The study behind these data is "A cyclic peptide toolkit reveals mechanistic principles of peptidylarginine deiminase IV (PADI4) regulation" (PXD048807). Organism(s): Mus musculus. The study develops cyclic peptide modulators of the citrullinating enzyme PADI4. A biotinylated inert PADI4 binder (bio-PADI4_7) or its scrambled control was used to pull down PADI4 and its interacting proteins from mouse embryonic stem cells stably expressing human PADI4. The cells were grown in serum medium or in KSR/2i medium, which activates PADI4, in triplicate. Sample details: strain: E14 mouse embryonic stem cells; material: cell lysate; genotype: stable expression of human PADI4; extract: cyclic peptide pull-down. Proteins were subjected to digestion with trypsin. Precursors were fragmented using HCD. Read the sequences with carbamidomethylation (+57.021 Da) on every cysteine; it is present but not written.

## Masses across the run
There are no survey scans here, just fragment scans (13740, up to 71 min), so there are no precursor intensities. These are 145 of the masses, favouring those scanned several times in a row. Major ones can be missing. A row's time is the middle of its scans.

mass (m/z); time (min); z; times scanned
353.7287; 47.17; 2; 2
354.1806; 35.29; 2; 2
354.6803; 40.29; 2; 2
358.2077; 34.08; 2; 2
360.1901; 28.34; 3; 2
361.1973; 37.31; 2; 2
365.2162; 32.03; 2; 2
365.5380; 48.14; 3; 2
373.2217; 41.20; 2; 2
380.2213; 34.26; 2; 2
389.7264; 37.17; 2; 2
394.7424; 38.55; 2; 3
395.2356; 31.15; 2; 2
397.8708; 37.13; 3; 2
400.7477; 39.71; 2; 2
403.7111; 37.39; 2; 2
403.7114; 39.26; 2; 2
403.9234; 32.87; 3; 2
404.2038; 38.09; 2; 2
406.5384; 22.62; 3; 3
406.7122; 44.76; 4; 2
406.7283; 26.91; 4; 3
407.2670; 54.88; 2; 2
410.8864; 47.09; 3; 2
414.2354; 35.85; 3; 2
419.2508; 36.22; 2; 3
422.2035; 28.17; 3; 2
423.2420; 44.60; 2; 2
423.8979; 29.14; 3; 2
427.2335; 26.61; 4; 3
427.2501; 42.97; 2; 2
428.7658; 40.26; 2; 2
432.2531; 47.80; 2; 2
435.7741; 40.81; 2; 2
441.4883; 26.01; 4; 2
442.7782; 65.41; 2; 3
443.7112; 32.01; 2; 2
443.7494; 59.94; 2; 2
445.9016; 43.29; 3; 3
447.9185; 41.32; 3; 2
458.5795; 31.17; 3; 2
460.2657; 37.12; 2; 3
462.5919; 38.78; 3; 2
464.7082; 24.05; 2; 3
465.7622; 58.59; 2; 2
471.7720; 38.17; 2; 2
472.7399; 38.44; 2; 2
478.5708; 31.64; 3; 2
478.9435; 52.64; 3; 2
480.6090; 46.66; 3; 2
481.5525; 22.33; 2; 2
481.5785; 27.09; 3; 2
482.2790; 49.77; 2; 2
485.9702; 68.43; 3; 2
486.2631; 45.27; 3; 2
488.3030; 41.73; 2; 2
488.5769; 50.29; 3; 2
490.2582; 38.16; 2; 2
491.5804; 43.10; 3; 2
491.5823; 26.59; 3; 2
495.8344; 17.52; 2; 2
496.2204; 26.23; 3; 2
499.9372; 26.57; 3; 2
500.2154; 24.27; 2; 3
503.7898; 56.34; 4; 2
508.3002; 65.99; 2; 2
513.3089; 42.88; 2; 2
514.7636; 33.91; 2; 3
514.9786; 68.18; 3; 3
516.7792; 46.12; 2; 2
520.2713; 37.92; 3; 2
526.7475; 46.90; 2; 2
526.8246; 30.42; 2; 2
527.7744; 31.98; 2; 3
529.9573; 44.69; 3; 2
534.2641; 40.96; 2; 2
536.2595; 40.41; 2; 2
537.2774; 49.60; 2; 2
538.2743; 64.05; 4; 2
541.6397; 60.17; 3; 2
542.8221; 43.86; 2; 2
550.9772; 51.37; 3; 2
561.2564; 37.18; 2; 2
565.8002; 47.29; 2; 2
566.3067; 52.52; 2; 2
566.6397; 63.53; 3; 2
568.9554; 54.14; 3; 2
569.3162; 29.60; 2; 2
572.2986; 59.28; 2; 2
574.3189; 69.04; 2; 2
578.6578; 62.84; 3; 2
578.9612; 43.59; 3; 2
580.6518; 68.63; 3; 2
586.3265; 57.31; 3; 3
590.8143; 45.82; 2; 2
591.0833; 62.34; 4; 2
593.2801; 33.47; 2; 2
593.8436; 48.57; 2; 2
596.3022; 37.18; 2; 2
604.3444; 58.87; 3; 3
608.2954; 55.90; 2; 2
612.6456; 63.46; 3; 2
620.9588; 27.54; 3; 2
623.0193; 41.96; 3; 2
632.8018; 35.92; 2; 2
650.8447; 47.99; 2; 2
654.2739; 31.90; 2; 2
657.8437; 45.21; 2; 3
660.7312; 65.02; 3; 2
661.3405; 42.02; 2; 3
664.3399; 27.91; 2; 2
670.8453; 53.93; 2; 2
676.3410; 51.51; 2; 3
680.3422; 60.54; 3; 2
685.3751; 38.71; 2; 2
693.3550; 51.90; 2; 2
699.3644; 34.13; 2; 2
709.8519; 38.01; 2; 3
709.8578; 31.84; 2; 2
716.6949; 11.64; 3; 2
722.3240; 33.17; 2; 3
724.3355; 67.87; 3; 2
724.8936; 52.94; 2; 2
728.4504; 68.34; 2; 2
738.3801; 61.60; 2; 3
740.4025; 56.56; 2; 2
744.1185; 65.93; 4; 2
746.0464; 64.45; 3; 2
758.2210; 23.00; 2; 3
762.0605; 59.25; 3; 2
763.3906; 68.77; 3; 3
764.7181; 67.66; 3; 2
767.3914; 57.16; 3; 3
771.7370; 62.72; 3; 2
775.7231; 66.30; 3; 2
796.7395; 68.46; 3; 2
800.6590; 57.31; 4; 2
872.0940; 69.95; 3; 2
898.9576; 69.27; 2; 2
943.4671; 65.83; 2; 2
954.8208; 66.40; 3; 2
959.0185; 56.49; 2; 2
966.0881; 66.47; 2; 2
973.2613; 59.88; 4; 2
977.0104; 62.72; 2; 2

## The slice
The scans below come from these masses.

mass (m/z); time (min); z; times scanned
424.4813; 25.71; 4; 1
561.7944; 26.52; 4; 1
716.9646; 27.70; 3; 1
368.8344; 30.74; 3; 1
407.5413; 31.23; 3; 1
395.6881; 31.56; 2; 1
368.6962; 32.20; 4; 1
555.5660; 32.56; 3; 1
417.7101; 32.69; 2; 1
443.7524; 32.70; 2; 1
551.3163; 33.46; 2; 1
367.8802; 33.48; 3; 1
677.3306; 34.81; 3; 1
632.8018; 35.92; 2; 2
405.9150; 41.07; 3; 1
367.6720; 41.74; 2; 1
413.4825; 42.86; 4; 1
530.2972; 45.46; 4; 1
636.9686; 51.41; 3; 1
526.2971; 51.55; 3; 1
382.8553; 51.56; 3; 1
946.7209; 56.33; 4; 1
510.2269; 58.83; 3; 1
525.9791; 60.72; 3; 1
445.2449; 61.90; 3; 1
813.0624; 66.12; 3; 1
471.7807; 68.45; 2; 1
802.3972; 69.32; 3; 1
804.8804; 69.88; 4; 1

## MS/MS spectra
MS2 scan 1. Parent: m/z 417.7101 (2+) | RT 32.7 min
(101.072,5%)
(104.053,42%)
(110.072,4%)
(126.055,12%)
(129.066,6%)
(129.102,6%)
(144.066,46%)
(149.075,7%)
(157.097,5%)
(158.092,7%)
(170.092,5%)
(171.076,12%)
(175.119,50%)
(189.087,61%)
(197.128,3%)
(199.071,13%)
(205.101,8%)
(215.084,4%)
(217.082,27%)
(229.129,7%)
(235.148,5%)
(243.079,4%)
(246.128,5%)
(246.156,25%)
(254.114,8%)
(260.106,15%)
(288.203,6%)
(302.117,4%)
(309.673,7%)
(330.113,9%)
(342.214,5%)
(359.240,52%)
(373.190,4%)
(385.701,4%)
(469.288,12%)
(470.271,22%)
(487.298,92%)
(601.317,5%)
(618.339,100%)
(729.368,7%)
Putative peptide: DTMQLAR
Est. probability: 99%
Alternatives: n/a
Marked peaks: y1 175.12 | y2 246.16 | y3 359.24 | y4 487.30 | y5 618.34 | y5^2 309.67 | b2 217.08 | y1-17 158.09 | y2-17 229.13 | y3-17 342.21 | y4-18 469.29 | y4-17 470.27 | y5-17 601.32 | b2-18 199.07 | b3-18 330.11 | a2 189.09 | int. MQ 260.11 | int. MQL 373.19 | Imm-Q 101.07 | Imm-M 104.05

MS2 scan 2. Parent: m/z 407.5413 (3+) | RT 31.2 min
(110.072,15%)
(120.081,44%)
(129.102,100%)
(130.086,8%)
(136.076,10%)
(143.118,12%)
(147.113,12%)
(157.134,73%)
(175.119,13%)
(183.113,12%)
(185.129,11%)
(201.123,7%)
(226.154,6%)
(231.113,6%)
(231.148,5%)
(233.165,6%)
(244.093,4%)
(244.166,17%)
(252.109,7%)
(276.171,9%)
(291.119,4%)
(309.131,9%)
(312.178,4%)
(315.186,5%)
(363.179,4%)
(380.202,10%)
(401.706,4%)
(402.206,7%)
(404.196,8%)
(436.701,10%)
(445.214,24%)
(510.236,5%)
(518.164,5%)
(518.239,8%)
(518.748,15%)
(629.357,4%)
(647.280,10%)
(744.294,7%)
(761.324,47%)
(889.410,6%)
Putative peptide: ALFKNENCPK
Est. probability: 99%
Alternatives: n/a
Marked peaks: y1 147.11 | y2 244.17 | y3 404.20 | y4 518.24 | y5 647.28 | y6 761.32 | y7^2 445.21 | y8^2 518.75 | b2 185.13 | y1-18 129.10 | y1-17 130.09 | y2-18 226.15 | y6-17 744.29 | y7-17^2 436.70 | y8-17^2 510.24 | a2 157.13 | int. NE 244.09 | int. FK 276.17 | int. NENC 518.16 | Imm-F 120.08

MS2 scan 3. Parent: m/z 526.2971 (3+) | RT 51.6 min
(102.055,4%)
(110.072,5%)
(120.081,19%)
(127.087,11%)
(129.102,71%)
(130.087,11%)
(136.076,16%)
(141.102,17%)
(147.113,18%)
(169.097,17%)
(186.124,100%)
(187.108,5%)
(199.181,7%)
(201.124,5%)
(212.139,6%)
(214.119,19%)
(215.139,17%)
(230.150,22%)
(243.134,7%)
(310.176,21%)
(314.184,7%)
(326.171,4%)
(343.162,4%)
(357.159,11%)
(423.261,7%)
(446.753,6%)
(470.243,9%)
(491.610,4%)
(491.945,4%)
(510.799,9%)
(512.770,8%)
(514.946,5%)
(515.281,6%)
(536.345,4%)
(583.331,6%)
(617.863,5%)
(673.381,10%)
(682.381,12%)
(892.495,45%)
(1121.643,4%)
Putative peptide: NVELTKPMQILYK
Est. probability: 99%
Alternatives: n/a
Marked peaks: y1 147.11 | y2 310.18 | y3 423.26 | y4 536.35 | y7 892.50 | y7^2 446.75 | y8^2 510.80 | y9 1121.64 | y10^2 617.86 | y11^2 682.38 | b2 214.12 | b3 343.16 | y1-18 129.10 | y1-17 130.09 | y11-18^2 673.38 | a2 186.12 | int. TK-18 212.14 | int. LT 215.14 | int. TK 230.15 | int. EL 243.13 | int. PMQ 357.16 | int. PMQI 470.24 | int. PMQIL 583.33 | Imm-E 102.06 | Imm-Y 136.08

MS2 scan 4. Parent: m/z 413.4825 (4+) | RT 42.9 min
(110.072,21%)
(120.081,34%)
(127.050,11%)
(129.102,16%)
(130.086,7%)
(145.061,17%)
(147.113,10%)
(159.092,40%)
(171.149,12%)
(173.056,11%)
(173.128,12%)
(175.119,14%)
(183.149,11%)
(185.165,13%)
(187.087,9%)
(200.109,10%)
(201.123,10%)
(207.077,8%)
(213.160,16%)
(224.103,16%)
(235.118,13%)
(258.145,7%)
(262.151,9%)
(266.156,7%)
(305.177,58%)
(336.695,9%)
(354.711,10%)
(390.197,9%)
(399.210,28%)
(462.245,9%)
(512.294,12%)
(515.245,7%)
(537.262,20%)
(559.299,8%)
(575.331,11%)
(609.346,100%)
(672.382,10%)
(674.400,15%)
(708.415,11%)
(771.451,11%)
Putative peptide: DGPPHQVLVVPLHSR
Est. probability: 99%
Alternatives: n/a
Marked peaks: y1 175.12 | y2 262.15 | y3 399.21 | y3^2 200.11 | y4 512.29 | y5 609.35 | y5^2 305.18 | y6 708.42 | y6^2 354.71 | b2 173.06 | a2 145.06 | int. VL-28 185.17 | int. VL 213.16 | int. PH 235.12 | int. PHQV 462.25 | int. PPHQV 559.30 | int. PHQVL 575.33 | int. PPHQVL 672.38 | int. PHQVLV 674.40 | Imm-H 110.07

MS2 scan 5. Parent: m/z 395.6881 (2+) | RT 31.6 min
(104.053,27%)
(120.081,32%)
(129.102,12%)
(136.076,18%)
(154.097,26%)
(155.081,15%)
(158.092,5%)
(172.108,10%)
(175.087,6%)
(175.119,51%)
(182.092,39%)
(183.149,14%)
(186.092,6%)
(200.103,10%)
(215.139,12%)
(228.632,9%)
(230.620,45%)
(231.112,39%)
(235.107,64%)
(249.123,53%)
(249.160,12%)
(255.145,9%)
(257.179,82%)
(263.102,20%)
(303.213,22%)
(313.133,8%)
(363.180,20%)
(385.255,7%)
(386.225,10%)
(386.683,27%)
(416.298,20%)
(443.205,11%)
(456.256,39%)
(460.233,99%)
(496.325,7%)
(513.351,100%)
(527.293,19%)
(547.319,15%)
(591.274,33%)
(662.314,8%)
Putative peptide: QAMPGMR
Est. probability: 99%
Alternatives: n/a
Marked peaks: y1 175.12 | y3 363.18 | y4 460.23 | y4^2 230.62 | y5 591.27 | y6 662.31 | b2 200.10 | y1-17 158.09 | y4-17 443.21 | b2-18 182.09 | b3-18 313.13 | a2 172.11 | precursor-18^2 386.68 | Imm-M 104.05

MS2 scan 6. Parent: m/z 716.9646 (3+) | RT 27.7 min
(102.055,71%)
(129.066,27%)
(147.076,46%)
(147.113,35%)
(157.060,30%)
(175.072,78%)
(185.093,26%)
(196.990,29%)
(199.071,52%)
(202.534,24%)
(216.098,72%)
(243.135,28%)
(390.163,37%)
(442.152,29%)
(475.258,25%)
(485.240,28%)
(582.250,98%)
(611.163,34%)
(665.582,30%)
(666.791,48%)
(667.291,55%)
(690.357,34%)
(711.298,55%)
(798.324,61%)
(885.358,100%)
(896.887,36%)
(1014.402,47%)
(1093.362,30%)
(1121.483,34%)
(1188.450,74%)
Putative peptide: SSSQLGGNTESSESSETCSSK
Est. probability: 90%
Alternatives: n/a
Marked peaks: y1 147.11 | y5 582.25 | y6 711.30 | y7 798.32 | y8 885.36 | y9 1014.40 | y11 1188.45 | b2 175.07 | b4 390.16 | b2-18 157.06 | b5-18 485.24 | a2 147.08 | int. SQ 216.10 | Imm-E 102.06

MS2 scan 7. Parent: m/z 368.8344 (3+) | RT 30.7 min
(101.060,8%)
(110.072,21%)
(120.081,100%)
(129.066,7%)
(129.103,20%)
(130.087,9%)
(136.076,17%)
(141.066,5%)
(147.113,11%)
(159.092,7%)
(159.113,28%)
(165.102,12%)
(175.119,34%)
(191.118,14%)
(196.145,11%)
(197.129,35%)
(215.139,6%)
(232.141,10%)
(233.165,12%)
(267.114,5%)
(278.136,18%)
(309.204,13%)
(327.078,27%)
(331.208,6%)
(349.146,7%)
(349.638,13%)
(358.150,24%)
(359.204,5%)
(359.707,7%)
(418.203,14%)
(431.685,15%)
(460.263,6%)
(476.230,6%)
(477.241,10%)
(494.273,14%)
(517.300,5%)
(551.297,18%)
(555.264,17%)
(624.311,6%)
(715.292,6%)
Putative peptide: ELFCHNER
Est. probability: 99%
Alternatives: n/a
Marked peaks: y1 175.12 | y3 418.20 | y4 555.26 | y4^2 278.14 | y5 715.29 | y5^2 358.15 | y6^2 431.69 | y5-18^2 349.15 | y5-17^2 349.64 | a2 215.14 | Imm-H 110.07 | Imm-F 120.08

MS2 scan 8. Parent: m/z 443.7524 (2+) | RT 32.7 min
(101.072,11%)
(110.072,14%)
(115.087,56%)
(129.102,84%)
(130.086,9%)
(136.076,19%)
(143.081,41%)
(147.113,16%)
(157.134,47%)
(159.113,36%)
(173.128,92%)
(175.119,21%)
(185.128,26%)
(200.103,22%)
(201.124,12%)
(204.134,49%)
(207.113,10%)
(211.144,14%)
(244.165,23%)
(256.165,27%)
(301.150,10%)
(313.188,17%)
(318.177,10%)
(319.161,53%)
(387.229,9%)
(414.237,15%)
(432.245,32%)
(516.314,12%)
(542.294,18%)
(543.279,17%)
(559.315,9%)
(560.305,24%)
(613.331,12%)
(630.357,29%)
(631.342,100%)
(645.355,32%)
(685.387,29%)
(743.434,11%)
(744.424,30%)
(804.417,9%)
Putative peptide: AAIAQLN[+0.9840]GK
Est. probability: 98%
Alternatives: n/a
Marked peaks: y1 147.11 | y2 204.13 | y3 319.16 | y4 432.25 | y5 560.31 | y6 631.34 | y7 744.42 | b2 143.08 | b3 256.17 | y1-18 129.10 | y1-17 130.09 | y3-18 301.15 | y4-18 414.24 | y5-17 543.28 | a2 115.09 | int. AI-28 157.13 | int. AI 185.13 | int. AQ 200.10 | int. IAQ 313.19 | Imm-Q 101.07

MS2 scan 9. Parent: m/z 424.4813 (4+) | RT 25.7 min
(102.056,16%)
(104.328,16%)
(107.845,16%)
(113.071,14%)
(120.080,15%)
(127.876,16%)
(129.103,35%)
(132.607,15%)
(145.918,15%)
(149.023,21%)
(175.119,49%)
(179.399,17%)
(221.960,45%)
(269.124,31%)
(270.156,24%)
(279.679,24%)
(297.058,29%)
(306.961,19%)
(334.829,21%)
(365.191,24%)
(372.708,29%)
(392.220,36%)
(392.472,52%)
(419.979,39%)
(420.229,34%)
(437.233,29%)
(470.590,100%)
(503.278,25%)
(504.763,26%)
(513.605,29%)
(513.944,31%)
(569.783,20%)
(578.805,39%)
Putative peptide: ERPRPSVEGEQVRR
Est. probability: 99%
Alternatives: n/a
Marked peaks: y1 175.12 | y4^2 279.68 | y6^2 372.71 | y7^2 437.23 | y10^2 578.81 | y12^3 470.59 | y13^4 392.22 | b4^2 270.16 | b9^2 504.76 | b2-17 269.12 | b3-18 365.19 | a1 102.06 | precursor-18^4 419.98 | precursor-17^4 420.23 | y13^4 iso1 392.47

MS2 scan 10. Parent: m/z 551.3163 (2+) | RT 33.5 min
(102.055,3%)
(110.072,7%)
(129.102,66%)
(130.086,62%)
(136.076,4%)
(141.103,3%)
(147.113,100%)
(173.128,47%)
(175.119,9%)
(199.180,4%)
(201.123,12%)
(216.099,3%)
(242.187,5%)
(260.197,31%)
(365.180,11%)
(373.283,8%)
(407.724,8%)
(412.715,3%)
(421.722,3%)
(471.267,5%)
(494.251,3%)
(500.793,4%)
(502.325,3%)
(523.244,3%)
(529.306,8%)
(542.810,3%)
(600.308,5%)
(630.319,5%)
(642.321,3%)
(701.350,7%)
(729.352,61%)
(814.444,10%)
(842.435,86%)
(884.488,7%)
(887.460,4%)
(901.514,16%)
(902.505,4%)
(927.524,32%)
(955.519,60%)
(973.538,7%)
Putative peptide: TVNREELLK
Est. probability: 99%
Alternatives: n/a
Marked peaks: y1 147.11 | y2 260.20 | y3 373.28 | y4 502.33 | y7 901.51 | y8^2 500.79 | b2 201.12 | b4 471.27 | b5 600.31 | b6 729.35 | b6^2 365.18 | b7 842.44 | b7^2 421.72 | b8 955.52 | y1-18 129.10 | y1-17 130.09 | y2-18 242.19 | y7-17 884.49 | b7-18^2 412.72 | a2 173.13 | a7 814.44 | a8 927.52 | Imm-E 102.06

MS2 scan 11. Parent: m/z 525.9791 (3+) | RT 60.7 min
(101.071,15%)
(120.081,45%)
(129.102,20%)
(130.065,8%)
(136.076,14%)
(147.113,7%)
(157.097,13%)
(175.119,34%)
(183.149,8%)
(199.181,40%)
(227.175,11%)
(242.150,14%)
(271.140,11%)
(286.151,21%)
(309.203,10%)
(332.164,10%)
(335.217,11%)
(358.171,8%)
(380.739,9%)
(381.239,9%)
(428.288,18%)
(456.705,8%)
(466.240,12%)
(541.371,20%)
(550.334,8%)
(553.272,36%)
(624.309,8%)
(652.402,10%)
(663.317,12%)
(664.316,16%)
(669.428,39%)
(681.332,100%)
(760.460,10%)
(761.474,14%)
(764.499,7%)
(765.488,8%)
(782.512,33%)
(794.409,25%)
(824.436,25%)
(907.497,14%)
Putative peptide: KSLVLQLIQSYQR
Est. probability: 99%
Alternatives: n/a
Marked peaks: y1 175.12 | y3 466.24 | y4 553.27 | y5 681.33 | y6 794.41 | y7 907.50 | b4 428.29 | b5 541.37 | b6 669.43 | b6^2 335.22 | b7 782.51 | y2-17 286.15 | y5-18 663.32 | y5-18^2 332.16 | b6-17 652.40 | b7-18 764.50 | b7-17 765.49 | int. LI-28 199.18 | int. LI 227.18 | int. LQ 242.15 | Imm-Q 101.07 | Imm-Y 136.08

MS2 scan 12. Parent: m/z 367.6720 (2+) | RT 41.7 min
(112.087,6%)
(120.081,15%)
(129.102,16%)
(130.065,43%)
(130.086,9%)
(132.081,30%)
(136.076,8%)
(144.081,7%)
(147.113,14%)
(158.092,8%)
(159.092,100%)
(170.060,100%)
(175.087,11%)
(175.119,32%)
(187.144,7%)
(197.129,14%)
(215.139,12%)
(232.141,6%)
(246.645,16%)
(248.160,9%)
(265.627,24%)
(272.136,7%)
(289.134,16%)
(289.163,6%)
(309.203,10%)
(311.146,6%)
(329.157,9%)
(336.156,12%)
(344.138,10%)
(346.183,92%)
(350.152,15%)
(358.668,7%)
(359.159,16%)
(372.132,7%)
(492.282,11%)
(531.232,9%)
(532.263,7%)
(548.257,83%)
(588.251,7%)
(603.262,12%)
Putative peptide: unassigned

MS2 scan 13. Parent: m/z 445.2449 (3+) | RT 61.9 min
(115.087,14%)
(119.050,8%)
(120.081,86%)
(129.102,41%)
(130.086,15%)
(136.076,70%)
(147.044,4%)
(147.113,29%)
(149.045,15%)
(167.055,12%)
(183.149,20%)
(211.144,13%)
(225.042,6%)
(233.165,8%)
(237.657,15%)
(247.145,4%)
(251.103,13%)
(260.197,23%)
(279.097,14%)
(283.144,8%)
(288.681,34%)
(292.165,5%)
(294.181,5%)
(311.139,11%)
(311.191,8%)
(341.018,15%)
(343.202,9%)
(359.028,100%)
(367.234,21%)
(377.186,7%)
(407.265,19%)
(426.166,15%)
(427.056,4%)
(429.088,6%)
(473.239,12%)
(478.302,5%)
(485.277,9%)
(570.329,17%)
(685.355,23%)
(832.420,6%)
Putative peptide: YKPLFDYFIK
Est. probability: 99%
Alternatives: n/a
Marked peaks: y1 147.11 | y2 260.20 | y3 407.27 | y4 570.33 | y5 685.36 | y6 832.42 | b2 292.17 | y1-18 129.10 | y1-17 130.09 | b4-17 485.28 | int. PL-28 183.15 | int. PL 211.14 | int. DY-28 251.10 | int. DY 279.10 | int. YF-28 283.14 | int. YF 311.14 | int. FDY 426.17 | int. PLFD 473.24 | Imm-F 120.08 | Imm-Y 136.08

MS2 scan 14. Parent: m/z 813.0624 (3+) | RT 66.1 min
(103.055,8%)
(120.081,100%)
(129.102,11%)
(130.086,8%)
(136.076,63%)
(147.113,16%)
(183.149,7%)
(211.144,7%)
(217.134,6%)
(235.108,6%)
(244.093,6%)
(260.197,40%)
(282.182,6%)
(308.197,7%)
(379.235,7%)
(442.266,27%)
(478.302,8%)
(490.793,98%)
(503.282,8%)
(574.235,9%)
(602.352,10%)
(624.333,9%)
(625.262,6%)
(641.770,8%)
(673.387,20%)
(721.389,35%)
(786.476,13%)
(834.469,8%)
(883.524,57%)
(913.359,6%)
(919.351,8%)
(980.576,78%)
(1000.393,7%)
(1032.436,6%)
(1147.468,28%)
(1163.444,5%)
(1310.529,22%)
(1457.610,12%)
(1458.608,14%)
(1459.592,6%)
Putative peptide: FSEAEHW[+31.9898]LDYFPPLAVQDLK
Est. probability: 80%
Alternatives: n/a
Marked peaks: y1 147.11 | y2 260.20 | y4 503.28 | y5 602.35 | y6 673.39 | y7 786.48 | y8 883.52 | y8^2 442.27 | y9 980.58 | y9^2 490.79 | b2 235.11 | b7 919.35 | b8 1032.44 | b9 1147.47 | b9^2 574.24 | b10 1310.53 | b11 1457.61 | y1-18 129.10 | y1-17 130.09 | int. PL-28 183.15 | int. PL 211.14 | int. QD 244.09 | int. PLA 282.18 | int. PPL 308.20 | int. PPLA 379.24 | int. PPLAV 478.30 | int. PLAVQD 624.33 | Imm-F 120.08 | Imm-Y 136.08 | b11 iso1 1458.61

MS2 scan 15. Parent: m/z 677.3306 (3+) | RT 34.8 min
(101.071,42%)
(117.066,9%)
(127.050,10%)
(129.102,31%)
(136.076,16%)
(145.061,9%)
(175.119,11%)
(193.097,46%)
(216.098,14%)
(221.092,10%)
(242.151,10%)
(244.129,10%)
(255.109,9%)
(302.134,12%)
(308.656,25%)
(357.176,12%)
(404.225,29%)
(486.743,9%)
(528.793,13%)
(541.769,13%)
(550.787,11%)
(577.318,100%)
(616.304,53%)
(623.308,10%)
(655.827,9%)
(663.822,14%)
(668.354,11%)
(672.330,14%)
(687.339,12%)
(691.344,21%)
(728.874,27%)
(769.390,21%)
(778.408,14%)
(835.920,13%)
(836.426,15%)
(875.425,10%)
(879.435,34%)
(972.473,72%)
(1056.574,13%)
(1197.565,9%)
Putative peptide: GSQSDVLQDKPSTAPDAASR
Est. probability: 99%
Alternatives: n/a
Marked peaks: y1 175.12 | y4 404.23 | y6 616.30 | y6^2 308.66 | y9 875.43 | y10 972.47 | y10^2 486.74 | y11^2 550.79 | y14^2 728.87 | y15^2 778.41 | y16^2 835.92 | y17^2 879.44 | b2 145.06 | b13^2 672.33 | b2-18 127.05 | b3-18 255.11 | a2 117.07 | int. SQ 216.10 | int. LQ 242.15 | int. DK 244.13 | int. SDV 302.13 | int. LQD 357.18 | Imm-Q 101.07 | y16^2 iso1 836.43

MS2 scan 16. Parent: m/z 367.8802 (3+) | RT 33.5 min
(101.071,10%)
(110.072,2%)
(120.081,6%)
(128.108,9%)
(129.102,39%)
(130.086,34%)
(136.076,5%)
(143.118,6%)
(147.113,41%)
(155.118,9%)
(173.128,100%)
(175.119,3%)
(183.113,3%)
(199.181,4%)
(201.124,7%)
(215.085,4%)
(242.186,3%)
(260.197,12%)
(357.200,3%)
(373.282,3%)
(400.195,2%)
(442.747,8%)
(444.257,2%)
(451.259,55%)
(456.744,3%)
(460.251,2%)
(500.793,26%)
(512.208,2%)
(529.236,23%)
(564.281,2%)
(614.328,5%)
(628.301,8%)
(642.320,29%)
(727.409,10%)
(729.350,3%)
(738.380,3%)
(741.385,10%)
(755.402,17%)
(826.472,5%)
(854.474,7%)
Same neutral mass as scan 10, at another charge and at about the same time. The peaks in common include scan 10's b2, b6, y1, y2, y3 and y8^2.
Putative peptide: TVNREELLK
Est. probability: 99%
Alternatives: n/a
Marked peaks: y1 147.11 | y2 260.20 | y3 373.28 | y7^2 451.26 | y8^2 500.79 | b2 201.12 | b6 729.35 | y1-18 129.10 | y1-17 130.09 | y2-18 242.19 | y7-17^2 442.75 | b2-18 183.11 | a2 173.13 | int. NRE 400.20 | int. NREE 529.24

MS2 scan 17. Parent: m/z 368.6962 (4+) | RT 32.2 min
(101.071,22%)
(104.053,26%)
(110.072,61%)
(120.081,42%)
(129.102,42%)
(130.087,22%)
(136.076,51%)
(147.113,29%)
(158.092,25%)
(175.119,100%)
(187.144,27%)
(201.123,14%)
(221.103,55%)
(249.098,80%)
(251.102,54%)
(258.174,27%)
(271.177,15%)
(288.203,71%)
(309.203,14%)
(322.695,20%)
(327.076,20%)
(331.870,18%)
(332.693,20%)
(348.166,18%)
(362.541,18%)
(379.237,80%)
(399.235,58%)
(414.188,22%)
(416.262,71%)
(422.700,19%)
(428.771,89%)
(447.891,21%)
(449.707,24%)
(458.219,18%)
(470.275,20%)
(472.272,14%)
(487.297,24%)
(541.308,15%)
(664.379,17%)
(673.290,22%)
Putative peptide: LDYHKEQAAQLR
Est. probability: 90%
Alternatives: n/a
Marked peaks: y1 175.12 | y2 288.20 | y3 416.26 | y4 487.30 | y8^2 472.27 | y1-17 158.09 | y2-17 271.18 | y3-17 399.24 | y4-17 470.28 | y5-17 541.31 | a2 201.12 | Imm-Q 101.07 | Imm-H 110.07 | Imm-Y 136.08

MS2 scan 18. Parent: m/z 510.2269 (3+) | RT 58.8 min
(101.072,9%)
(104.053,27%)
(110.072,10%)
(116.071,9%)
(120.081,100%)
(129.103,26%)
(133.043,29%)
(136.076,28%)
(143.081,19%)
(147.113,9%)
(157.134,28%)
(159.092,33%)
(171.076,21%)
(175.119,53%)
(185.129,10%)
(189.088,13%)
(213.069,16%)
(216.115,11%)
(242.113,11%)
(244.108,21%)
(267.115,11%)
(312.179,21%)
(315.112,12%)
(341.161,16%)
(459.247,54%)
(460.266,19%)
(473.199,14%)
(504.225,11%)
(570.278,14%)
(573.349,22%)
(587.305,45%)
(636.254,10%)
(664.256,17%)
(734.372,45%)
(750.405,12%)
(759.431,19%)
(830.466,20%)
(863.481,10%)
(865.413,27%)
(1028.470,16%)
Putative peptide: CPGWYMFQFHR
Est. probability: 99%
Alternatives: n/a
Marked peaks: y1 175.12 | y2 312.18 | y3 459.25 | y4 587.31 | y5 734.37 | y6 865.41 | y7 1028.47 | b3 315.11 | b5 664.26 | y4-17 570.28 | a1 133.04 | precursor-18^3 504.23 | int. GW-28 216.12 | int. GW 244.11 | int. PGW 341.16 | Imm-Q 101.07 | Imm-M 104.05 | Imm-H 110.07 | Imm-F 120.08 | Imm-Y 136.08 | Imm-W 159.09

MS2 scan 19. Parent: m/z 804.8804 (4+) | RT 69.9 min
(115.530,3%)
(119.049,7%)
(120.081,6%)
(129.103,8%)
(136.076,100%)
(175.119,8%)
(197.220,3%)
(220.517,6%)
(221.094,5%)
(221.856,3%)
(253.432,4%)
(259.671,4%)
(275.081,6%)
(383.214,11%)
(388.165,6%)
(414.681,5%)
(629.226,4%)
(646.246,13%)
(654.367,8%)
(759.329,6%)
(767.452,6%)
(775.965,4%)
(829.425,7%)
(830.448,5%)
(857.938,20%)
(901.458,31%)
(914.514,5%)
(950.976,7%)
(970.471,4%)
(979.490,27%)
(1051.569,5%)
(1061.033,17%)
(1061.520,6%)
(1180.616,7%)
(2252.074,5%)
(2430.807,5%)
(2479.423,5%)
Putative peptide: CNLEEISSYYGVSGFQTTEHFLTAVAHR
Est. probability: 99%
Alternatives: n/a
Marked peaks: y1 175.12 | y3 383.21 | y6 654.37 | y7 767.45 | y8 914.51 | y9 1051.57 | y10 1180.62 | y14^2 829.43 | y15^2 857.94 | y16^2 901.46 | y17^2 950.98 | y18^2 979.49 | y19^2 1061.03 | b2 275.08 | b3 388.17 | b5 646.25 | b6 759.33 | b5-17 629.23 | int. YG 221.09 | Imm-F 120.08 | Imm-Y 136.08

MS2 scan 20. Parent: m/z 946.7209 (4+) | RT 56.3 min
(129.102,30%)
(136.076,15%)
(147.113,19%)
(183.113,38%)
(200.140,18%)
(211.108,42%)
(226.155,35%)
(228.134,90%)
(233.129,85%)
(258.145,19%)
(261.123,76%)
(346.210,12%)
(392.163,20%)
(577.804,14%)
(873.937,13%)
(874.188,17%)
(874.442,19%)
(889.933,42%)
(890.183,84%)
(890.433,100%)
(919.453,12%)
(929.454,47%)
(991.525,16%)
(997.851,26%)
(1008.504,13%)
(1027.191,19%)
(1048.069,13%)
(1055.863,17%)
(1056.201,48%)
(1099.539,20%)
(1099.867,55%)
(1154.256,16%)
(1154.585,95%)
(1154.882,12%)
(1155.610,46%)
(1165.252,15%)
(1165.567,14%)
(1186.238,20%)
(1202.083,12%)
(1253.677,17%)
Putative peptide: INPYMSSPCHIEM[+15.9949]ILTEKEQIVPKPEEEVAQK
Est. probability: 45%
Alternatives: INPYM[+15.9949]SSPCHIEMILTEKEQIVPKPEEEVAQK - 45%
The fragments leave the site open.
Marked peaks for the first candidate: y1 147.11 | y3 346.21 | y8 929.45 | y10 1154.59 | y10^2 577.80 | y11 1253.68 | y17^2 991.53 | y18^2 1048.07 | y25^3 997.85 | y27^3 1055.86 | y28^3 1099.54 | y30^3 1186.24 | y30^4 889.93 | b2 228.13 | y1-18 129.10 | y2-17 258.15 | b2-17 211.11 | a2 200.14 | int. PYM 392.16 | Imm-Y 136.08 | y30^4 iso1 890.18 | y30^4 iso2 890.43 | y27^3 iso1 1056.20 | y28^3 iso1 1099.87

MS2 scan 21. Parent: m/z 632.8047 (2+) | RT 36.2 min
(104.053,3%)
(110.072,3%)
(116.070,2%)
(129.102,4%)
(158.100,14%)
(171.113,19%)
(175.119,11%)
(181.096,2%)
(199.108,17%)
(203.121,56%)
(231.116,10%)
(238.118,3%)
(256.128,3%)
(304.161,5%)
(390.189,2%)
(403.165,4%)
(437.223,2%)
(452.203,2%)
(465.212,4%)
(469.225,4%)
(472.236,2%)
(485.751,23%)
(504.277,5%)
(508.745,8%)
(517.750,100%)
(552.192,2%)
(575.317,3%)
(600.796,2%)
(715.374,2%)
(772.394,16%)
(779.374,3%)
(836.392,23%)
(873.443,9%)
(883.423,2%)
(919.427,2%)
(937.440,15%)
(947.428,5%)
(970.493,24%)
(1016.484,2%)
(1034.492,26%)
Putative peptide: MVPTGM[+15.9949]GASLER
Est. probability: 99%
Alternatives: n/a
Marked peaks: y1 175.12 | y2 304.16 | y4 504.28 | y5 575.32 | y7 779.37 | y7^2 390.19 | y8 836.39 | y9 937.44 | y9^2 469.23 | y10 1034.49 | y10^2 517.75 | b2 231.12 | y7-64 715.37 | y8-64 772.39 | y9-64 873.44 | y9-18 919.43 | y9-64^2 437.22 | y10-64 970.49 | y10-18 1016.48 | y10-64^2 485.75 | y10-18^2 508.75 | a2 203.12 | int. PT-28 171.11 | int. PT-18 181.10 | int. PT 199.11 | int. PTG-18 238.12 | int. PTG 256.13 | int. PTGM[+15.9949] 403.17 | Imm-M 104.05

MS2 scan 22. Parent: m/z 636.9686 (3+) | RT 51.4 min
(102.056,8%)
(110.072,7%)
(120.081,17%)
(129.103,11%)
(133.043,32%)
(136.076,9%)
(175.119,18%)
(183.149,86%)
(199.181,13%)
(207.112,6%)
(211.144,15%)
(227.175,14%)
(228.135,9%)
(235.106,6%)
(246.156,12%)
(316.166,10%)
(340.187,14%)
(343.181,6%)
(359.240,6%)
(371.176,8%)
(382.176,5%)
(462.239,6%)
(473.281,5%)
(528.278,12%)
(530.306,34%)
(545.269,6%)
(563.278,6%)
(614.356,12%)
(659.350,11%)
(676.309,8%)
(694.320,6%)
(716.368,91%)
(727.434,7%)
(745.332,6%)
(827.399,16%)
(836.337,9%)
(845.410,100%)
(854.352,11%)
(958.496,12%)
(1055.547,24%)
Putative peptide: FSVQTMCPIEGEGNIAR
Est. probability: 99%
Alternatives: n/a
Marked peaks: y1 175.12 | y2 246.16 | y3 359.24 | y4 473.28 | y5 530.31 | y6 659.35 | y7 716.37 | y8 845.41 | y9 958.50 | y10 1055.55 | y10^2 528.28 | b2 235.11 | b4 462.24 | b5 563.28 | b6 694.32 | b7 854.35 | y8-18 827.40 | b3-18 316.17 | b5-18 545.27 | b6-18 676.31 | b7-18 836.34 | a2 207.11 | int. PI-28 183.15 | int. PI 211.14 | int. VQ 228.14 | int. PIE 340.19 | int. CPI 371.18 | Imm-E 102.06 | Imm-F 120.08 | Imm-C(cam) 133.04

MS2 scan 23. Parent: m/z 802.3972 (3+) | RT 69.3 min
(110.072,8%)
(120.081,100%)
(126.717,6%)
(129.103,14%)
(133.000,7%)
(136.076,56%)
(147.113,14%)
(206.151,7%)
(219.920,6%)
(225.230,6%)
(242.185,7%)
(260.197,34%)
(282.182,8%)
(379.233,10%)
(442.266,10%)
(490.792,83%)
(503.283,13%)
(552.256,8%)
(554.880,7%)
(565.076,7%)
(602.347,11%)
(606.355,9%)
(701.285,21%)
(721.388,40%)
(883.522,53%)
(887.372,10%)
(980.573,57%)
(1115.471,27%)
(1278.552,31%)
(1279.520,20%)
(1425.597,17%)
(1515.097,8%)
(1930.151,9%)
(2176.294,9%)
Putative peptide: FSEAEHWLDYFPPLAVQDLK
Est. probability: 99%
Alternatives: n/a
Marked peaks: y1 147.11 | y2 260.20 | y4 503.28 | y5 602.35 | y8 883.52 | y8^2 442.27 | y9 980.57 | y9^2 490.79 | b6 701.29 | b7 887.37 | b9 1115.47 | b10 1278.55 | b11 1425.60 | y1-18 129.10 | y2-18 242.19 | int. PLA 282.18 | int. PPLA 379.23 | int. HWLD 552.26 | Imm-H 110.07 | Imm-F 120.08 | Imm-Y 136.08

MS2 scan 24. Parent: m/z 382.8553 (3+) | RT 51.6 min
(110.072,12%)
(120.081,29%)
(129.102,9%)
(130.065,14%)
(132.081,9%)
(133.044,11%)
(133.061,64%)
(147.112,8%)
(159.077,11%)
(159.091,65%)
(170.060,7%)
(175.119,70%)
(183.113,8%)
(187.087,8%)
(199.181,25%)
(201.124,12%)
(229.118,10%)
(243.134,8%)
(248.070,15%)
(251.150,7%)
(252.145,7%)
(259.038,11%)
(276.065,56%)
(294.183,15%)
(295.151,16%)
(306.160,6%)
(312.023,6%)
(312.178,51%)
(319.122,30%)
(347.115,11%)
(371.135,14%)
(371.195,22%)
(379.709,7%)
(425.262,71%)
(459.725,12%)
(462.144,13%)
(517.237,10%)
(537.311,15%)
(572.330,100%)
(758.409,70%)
Putative peptide: IDCWFLHR
Est. probability: 99%
Alternatives: n/a
Marked peaks: y1 175.12 | y2 312.18 | y3 425.26 | y4 572.33 | y5 758.41 | y5^2 379.71 | y6^2 459.73 | y7^2 517.24 | b2 229.12 | y2-17 295.15 | y5-17^2 371.20 | b3-18 371.14 | a2 201.12 | int. DC-28 248.07 | int. LH 251.15 | int. DC 276.07 | int. CW-28 319.12 | int. CW 347.12 | int. DCW 462.14 | Imm-H 110.07 | Imm-F 120.08 | Imm-C(cam) 133.04 | Imm-W 159.09

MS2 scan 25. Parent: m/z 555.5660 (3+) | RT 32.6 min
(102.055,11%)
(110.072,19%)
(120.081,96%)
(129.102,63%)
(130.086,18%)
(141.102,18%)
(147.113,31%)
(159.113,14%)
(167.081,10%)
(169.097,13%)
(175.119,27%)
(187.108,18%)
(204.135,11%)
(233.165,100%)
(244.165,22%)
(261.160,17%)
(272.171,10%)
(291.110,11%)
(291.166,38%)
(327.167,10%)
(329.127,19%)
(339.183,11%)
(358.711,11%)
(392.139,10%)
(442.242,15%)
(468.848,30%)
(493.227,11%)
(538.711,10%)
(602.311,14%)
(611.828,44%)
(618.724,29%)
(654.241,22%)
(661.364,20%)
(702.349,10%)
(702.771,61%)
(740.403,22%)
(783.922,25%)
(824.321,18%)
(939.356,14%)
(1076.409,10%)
Putative peptide: LFPACHDSDESDSGK
Est. probability: 99%
Alternatives: n/a
Marked peaks: y1 147.11 | y2 204.14 | y3 291.17 | y5 493.23 | y8 824.32 | y9 939.36 | y10 1076.41 | y10^2 538.71 | y11^2 618.72 | y12^2 654.24 | y13^2 702.77 | y13^3 468.85 | b2 261.16 | y1-18 129.10 | y1-17 130.09 | y2-17 187.11 | a2 233.17 | int. PA-28 141.10 | int. PA 169.10 | int. PAC 329.13 | Imm-E 102.06 | Imm-H 110.07 | Imm-F 120.08

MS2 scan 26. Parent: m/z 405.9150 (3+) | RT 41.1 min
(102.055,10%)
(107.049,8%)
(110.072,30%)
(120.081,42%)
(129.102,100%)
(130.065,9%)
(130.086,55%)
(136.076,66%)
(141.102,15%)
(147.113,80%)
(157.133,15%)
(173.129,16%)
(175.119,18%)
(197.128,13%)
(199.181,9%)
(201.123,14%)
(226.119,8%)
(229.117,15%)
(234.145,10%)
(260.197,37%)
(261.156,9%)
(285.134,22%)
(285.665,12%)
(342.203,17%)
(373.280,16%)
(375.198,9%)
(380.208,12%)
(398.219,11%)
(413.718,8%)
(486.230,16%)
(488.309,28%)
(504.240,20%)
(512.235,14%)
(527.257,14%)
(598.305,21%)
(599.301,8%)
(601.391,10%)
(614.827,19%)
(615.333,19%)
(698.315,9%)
Putative peptide: KKTEGALDLLK
Est. probability: 99%
Alternatives: n/a
Marked peaks: y1 147.11 | y2 260.20 | y3 373.28 | y4 488.31 | y5 601.39 | b2^2 129.10 | y1-17 130.09 | b8-17^2 413.72 | int. LDL 342.20 | Imm-E 102.06

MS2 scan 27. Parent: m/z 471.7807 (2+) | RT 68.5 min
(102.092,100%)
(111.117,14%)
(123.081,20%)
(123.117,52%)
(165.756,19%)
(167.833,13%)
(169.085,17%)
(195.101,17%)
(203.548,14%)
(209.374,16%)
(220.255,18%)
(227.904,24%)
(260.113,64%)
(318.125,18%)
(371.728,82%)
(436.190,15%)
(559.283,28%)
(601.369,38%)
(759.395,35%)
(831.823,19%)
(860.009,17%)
Putative peptide: not identified

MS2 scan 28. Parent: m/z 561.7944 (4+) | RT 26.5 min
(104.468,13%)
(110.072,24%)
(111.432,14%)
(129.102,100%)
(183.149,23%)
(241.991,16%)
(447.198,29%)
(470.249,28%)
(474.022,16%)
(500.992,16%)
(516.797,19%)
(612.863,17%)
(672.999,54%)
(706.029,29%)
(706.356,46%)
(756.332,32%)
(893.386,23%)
Putative peptide: KVTSRPSSAPQIVHGNDHASR
Est. probability: 90%
Alternatives: n/a
Marked peaks: y4 470.25 | y7 756.33 | y8 893.39 | y8^2 447.20 | y19^3 673.00 | y20^3 706.03 | Imm-H 110.07

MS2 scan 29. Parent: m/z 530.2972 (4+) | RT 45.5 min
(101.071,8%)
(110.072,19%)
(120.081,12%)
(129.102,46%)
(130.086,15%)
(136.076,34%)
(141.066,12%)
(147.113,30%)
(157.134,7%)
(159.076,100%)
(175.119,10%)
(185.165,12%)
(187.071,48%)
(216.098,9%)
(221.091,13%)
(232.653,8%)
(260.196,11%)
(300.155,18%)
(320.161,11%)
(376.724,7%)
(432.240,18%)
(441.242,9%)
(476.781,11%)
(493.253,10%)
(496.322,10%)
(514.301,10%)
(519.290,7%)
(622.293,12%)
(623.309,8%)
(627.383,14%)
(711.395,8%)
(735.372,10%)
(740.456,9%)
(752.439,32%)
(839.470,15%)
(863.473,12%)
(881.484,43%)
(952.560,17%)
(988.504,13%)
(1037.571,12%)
Putative peptide: DALVRPLTSQGVEGAQHVIK
Est. probability: 90%
Alternatives: n/a
Marked peaks: y1 147.11 | y2 260.20 | y4 496.32 | y7 752.44 | y7^2 376.72 | y8 881.48 | y8^2 441.24 | y10 1037.57 | y10^2 519.29 | b2 187.07 | b3 300.16 | y1-18 129.10 | y1-17 130.09 | y8-18 863.47 | y8-18^2 432.24 | a2 159.08 | int. SQ 216.10 | Imm-Q 101.07 | Imm-H 110.07

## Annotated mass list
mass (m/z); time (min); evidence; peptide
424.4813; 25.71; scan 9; ERPRPSVEGEQVRR
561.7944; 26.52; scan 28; KVTSRPSSAPQIVHGNDHASR
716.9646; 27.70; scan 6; SSSQLGGNTESSESSETCSSK
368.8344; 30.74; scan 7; ELFCHNER
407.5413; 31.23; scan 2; ALFKNENCPK
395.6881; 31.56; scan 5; QAMPGMR
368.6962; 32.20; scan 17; LDYHKEQAAQLR
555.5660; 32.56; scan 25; LFPACHDSDESDSGK
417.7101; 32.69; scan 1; DTMQLAR
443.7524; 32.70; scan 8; AAIAQLN[+0.9840]GK
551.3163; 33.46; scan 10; TVNREELLK
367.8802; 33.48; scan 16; TVNREELLK
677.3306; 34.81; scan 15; GSQSDVLQDKPSTAPDAASR
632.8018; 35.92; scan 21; MVPTGM[+15.9949]GASLER
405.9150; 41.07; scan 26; KKTEGALDLLK
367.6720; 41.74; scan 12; no label
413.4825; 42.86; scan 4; DGPPHQVLVVPLHSR
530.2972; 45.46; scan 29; DALVRPLTSQGVEGAQHVIK
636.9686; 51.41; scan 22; FSVQTMCPIEGEGNIAR
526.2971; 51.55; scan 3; NVELTKPMQILYK
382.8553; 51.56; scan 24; IDCWFLHR
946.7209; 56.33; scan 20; INPYMSSPCHIEM[+15.9949]ILTEKEQIVPKPEEEVAQK (site uncertain)
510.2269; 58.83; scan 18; CPGWYMFQFHR
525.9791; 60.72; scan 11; KSLVLQLIQSYQR
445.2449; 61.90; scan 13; YKPLFDYFIK
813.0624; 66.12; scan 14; FSEAEHW[+31.9898]LDYFPPLAVQDLK (uncertain)
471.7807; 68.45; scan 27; no label
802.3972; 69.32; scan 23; FSEAEHWLDYFPPLAVQDLK
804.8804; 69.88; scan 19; CNLEEISSYYGVSGFQTTEHFLTAVAHR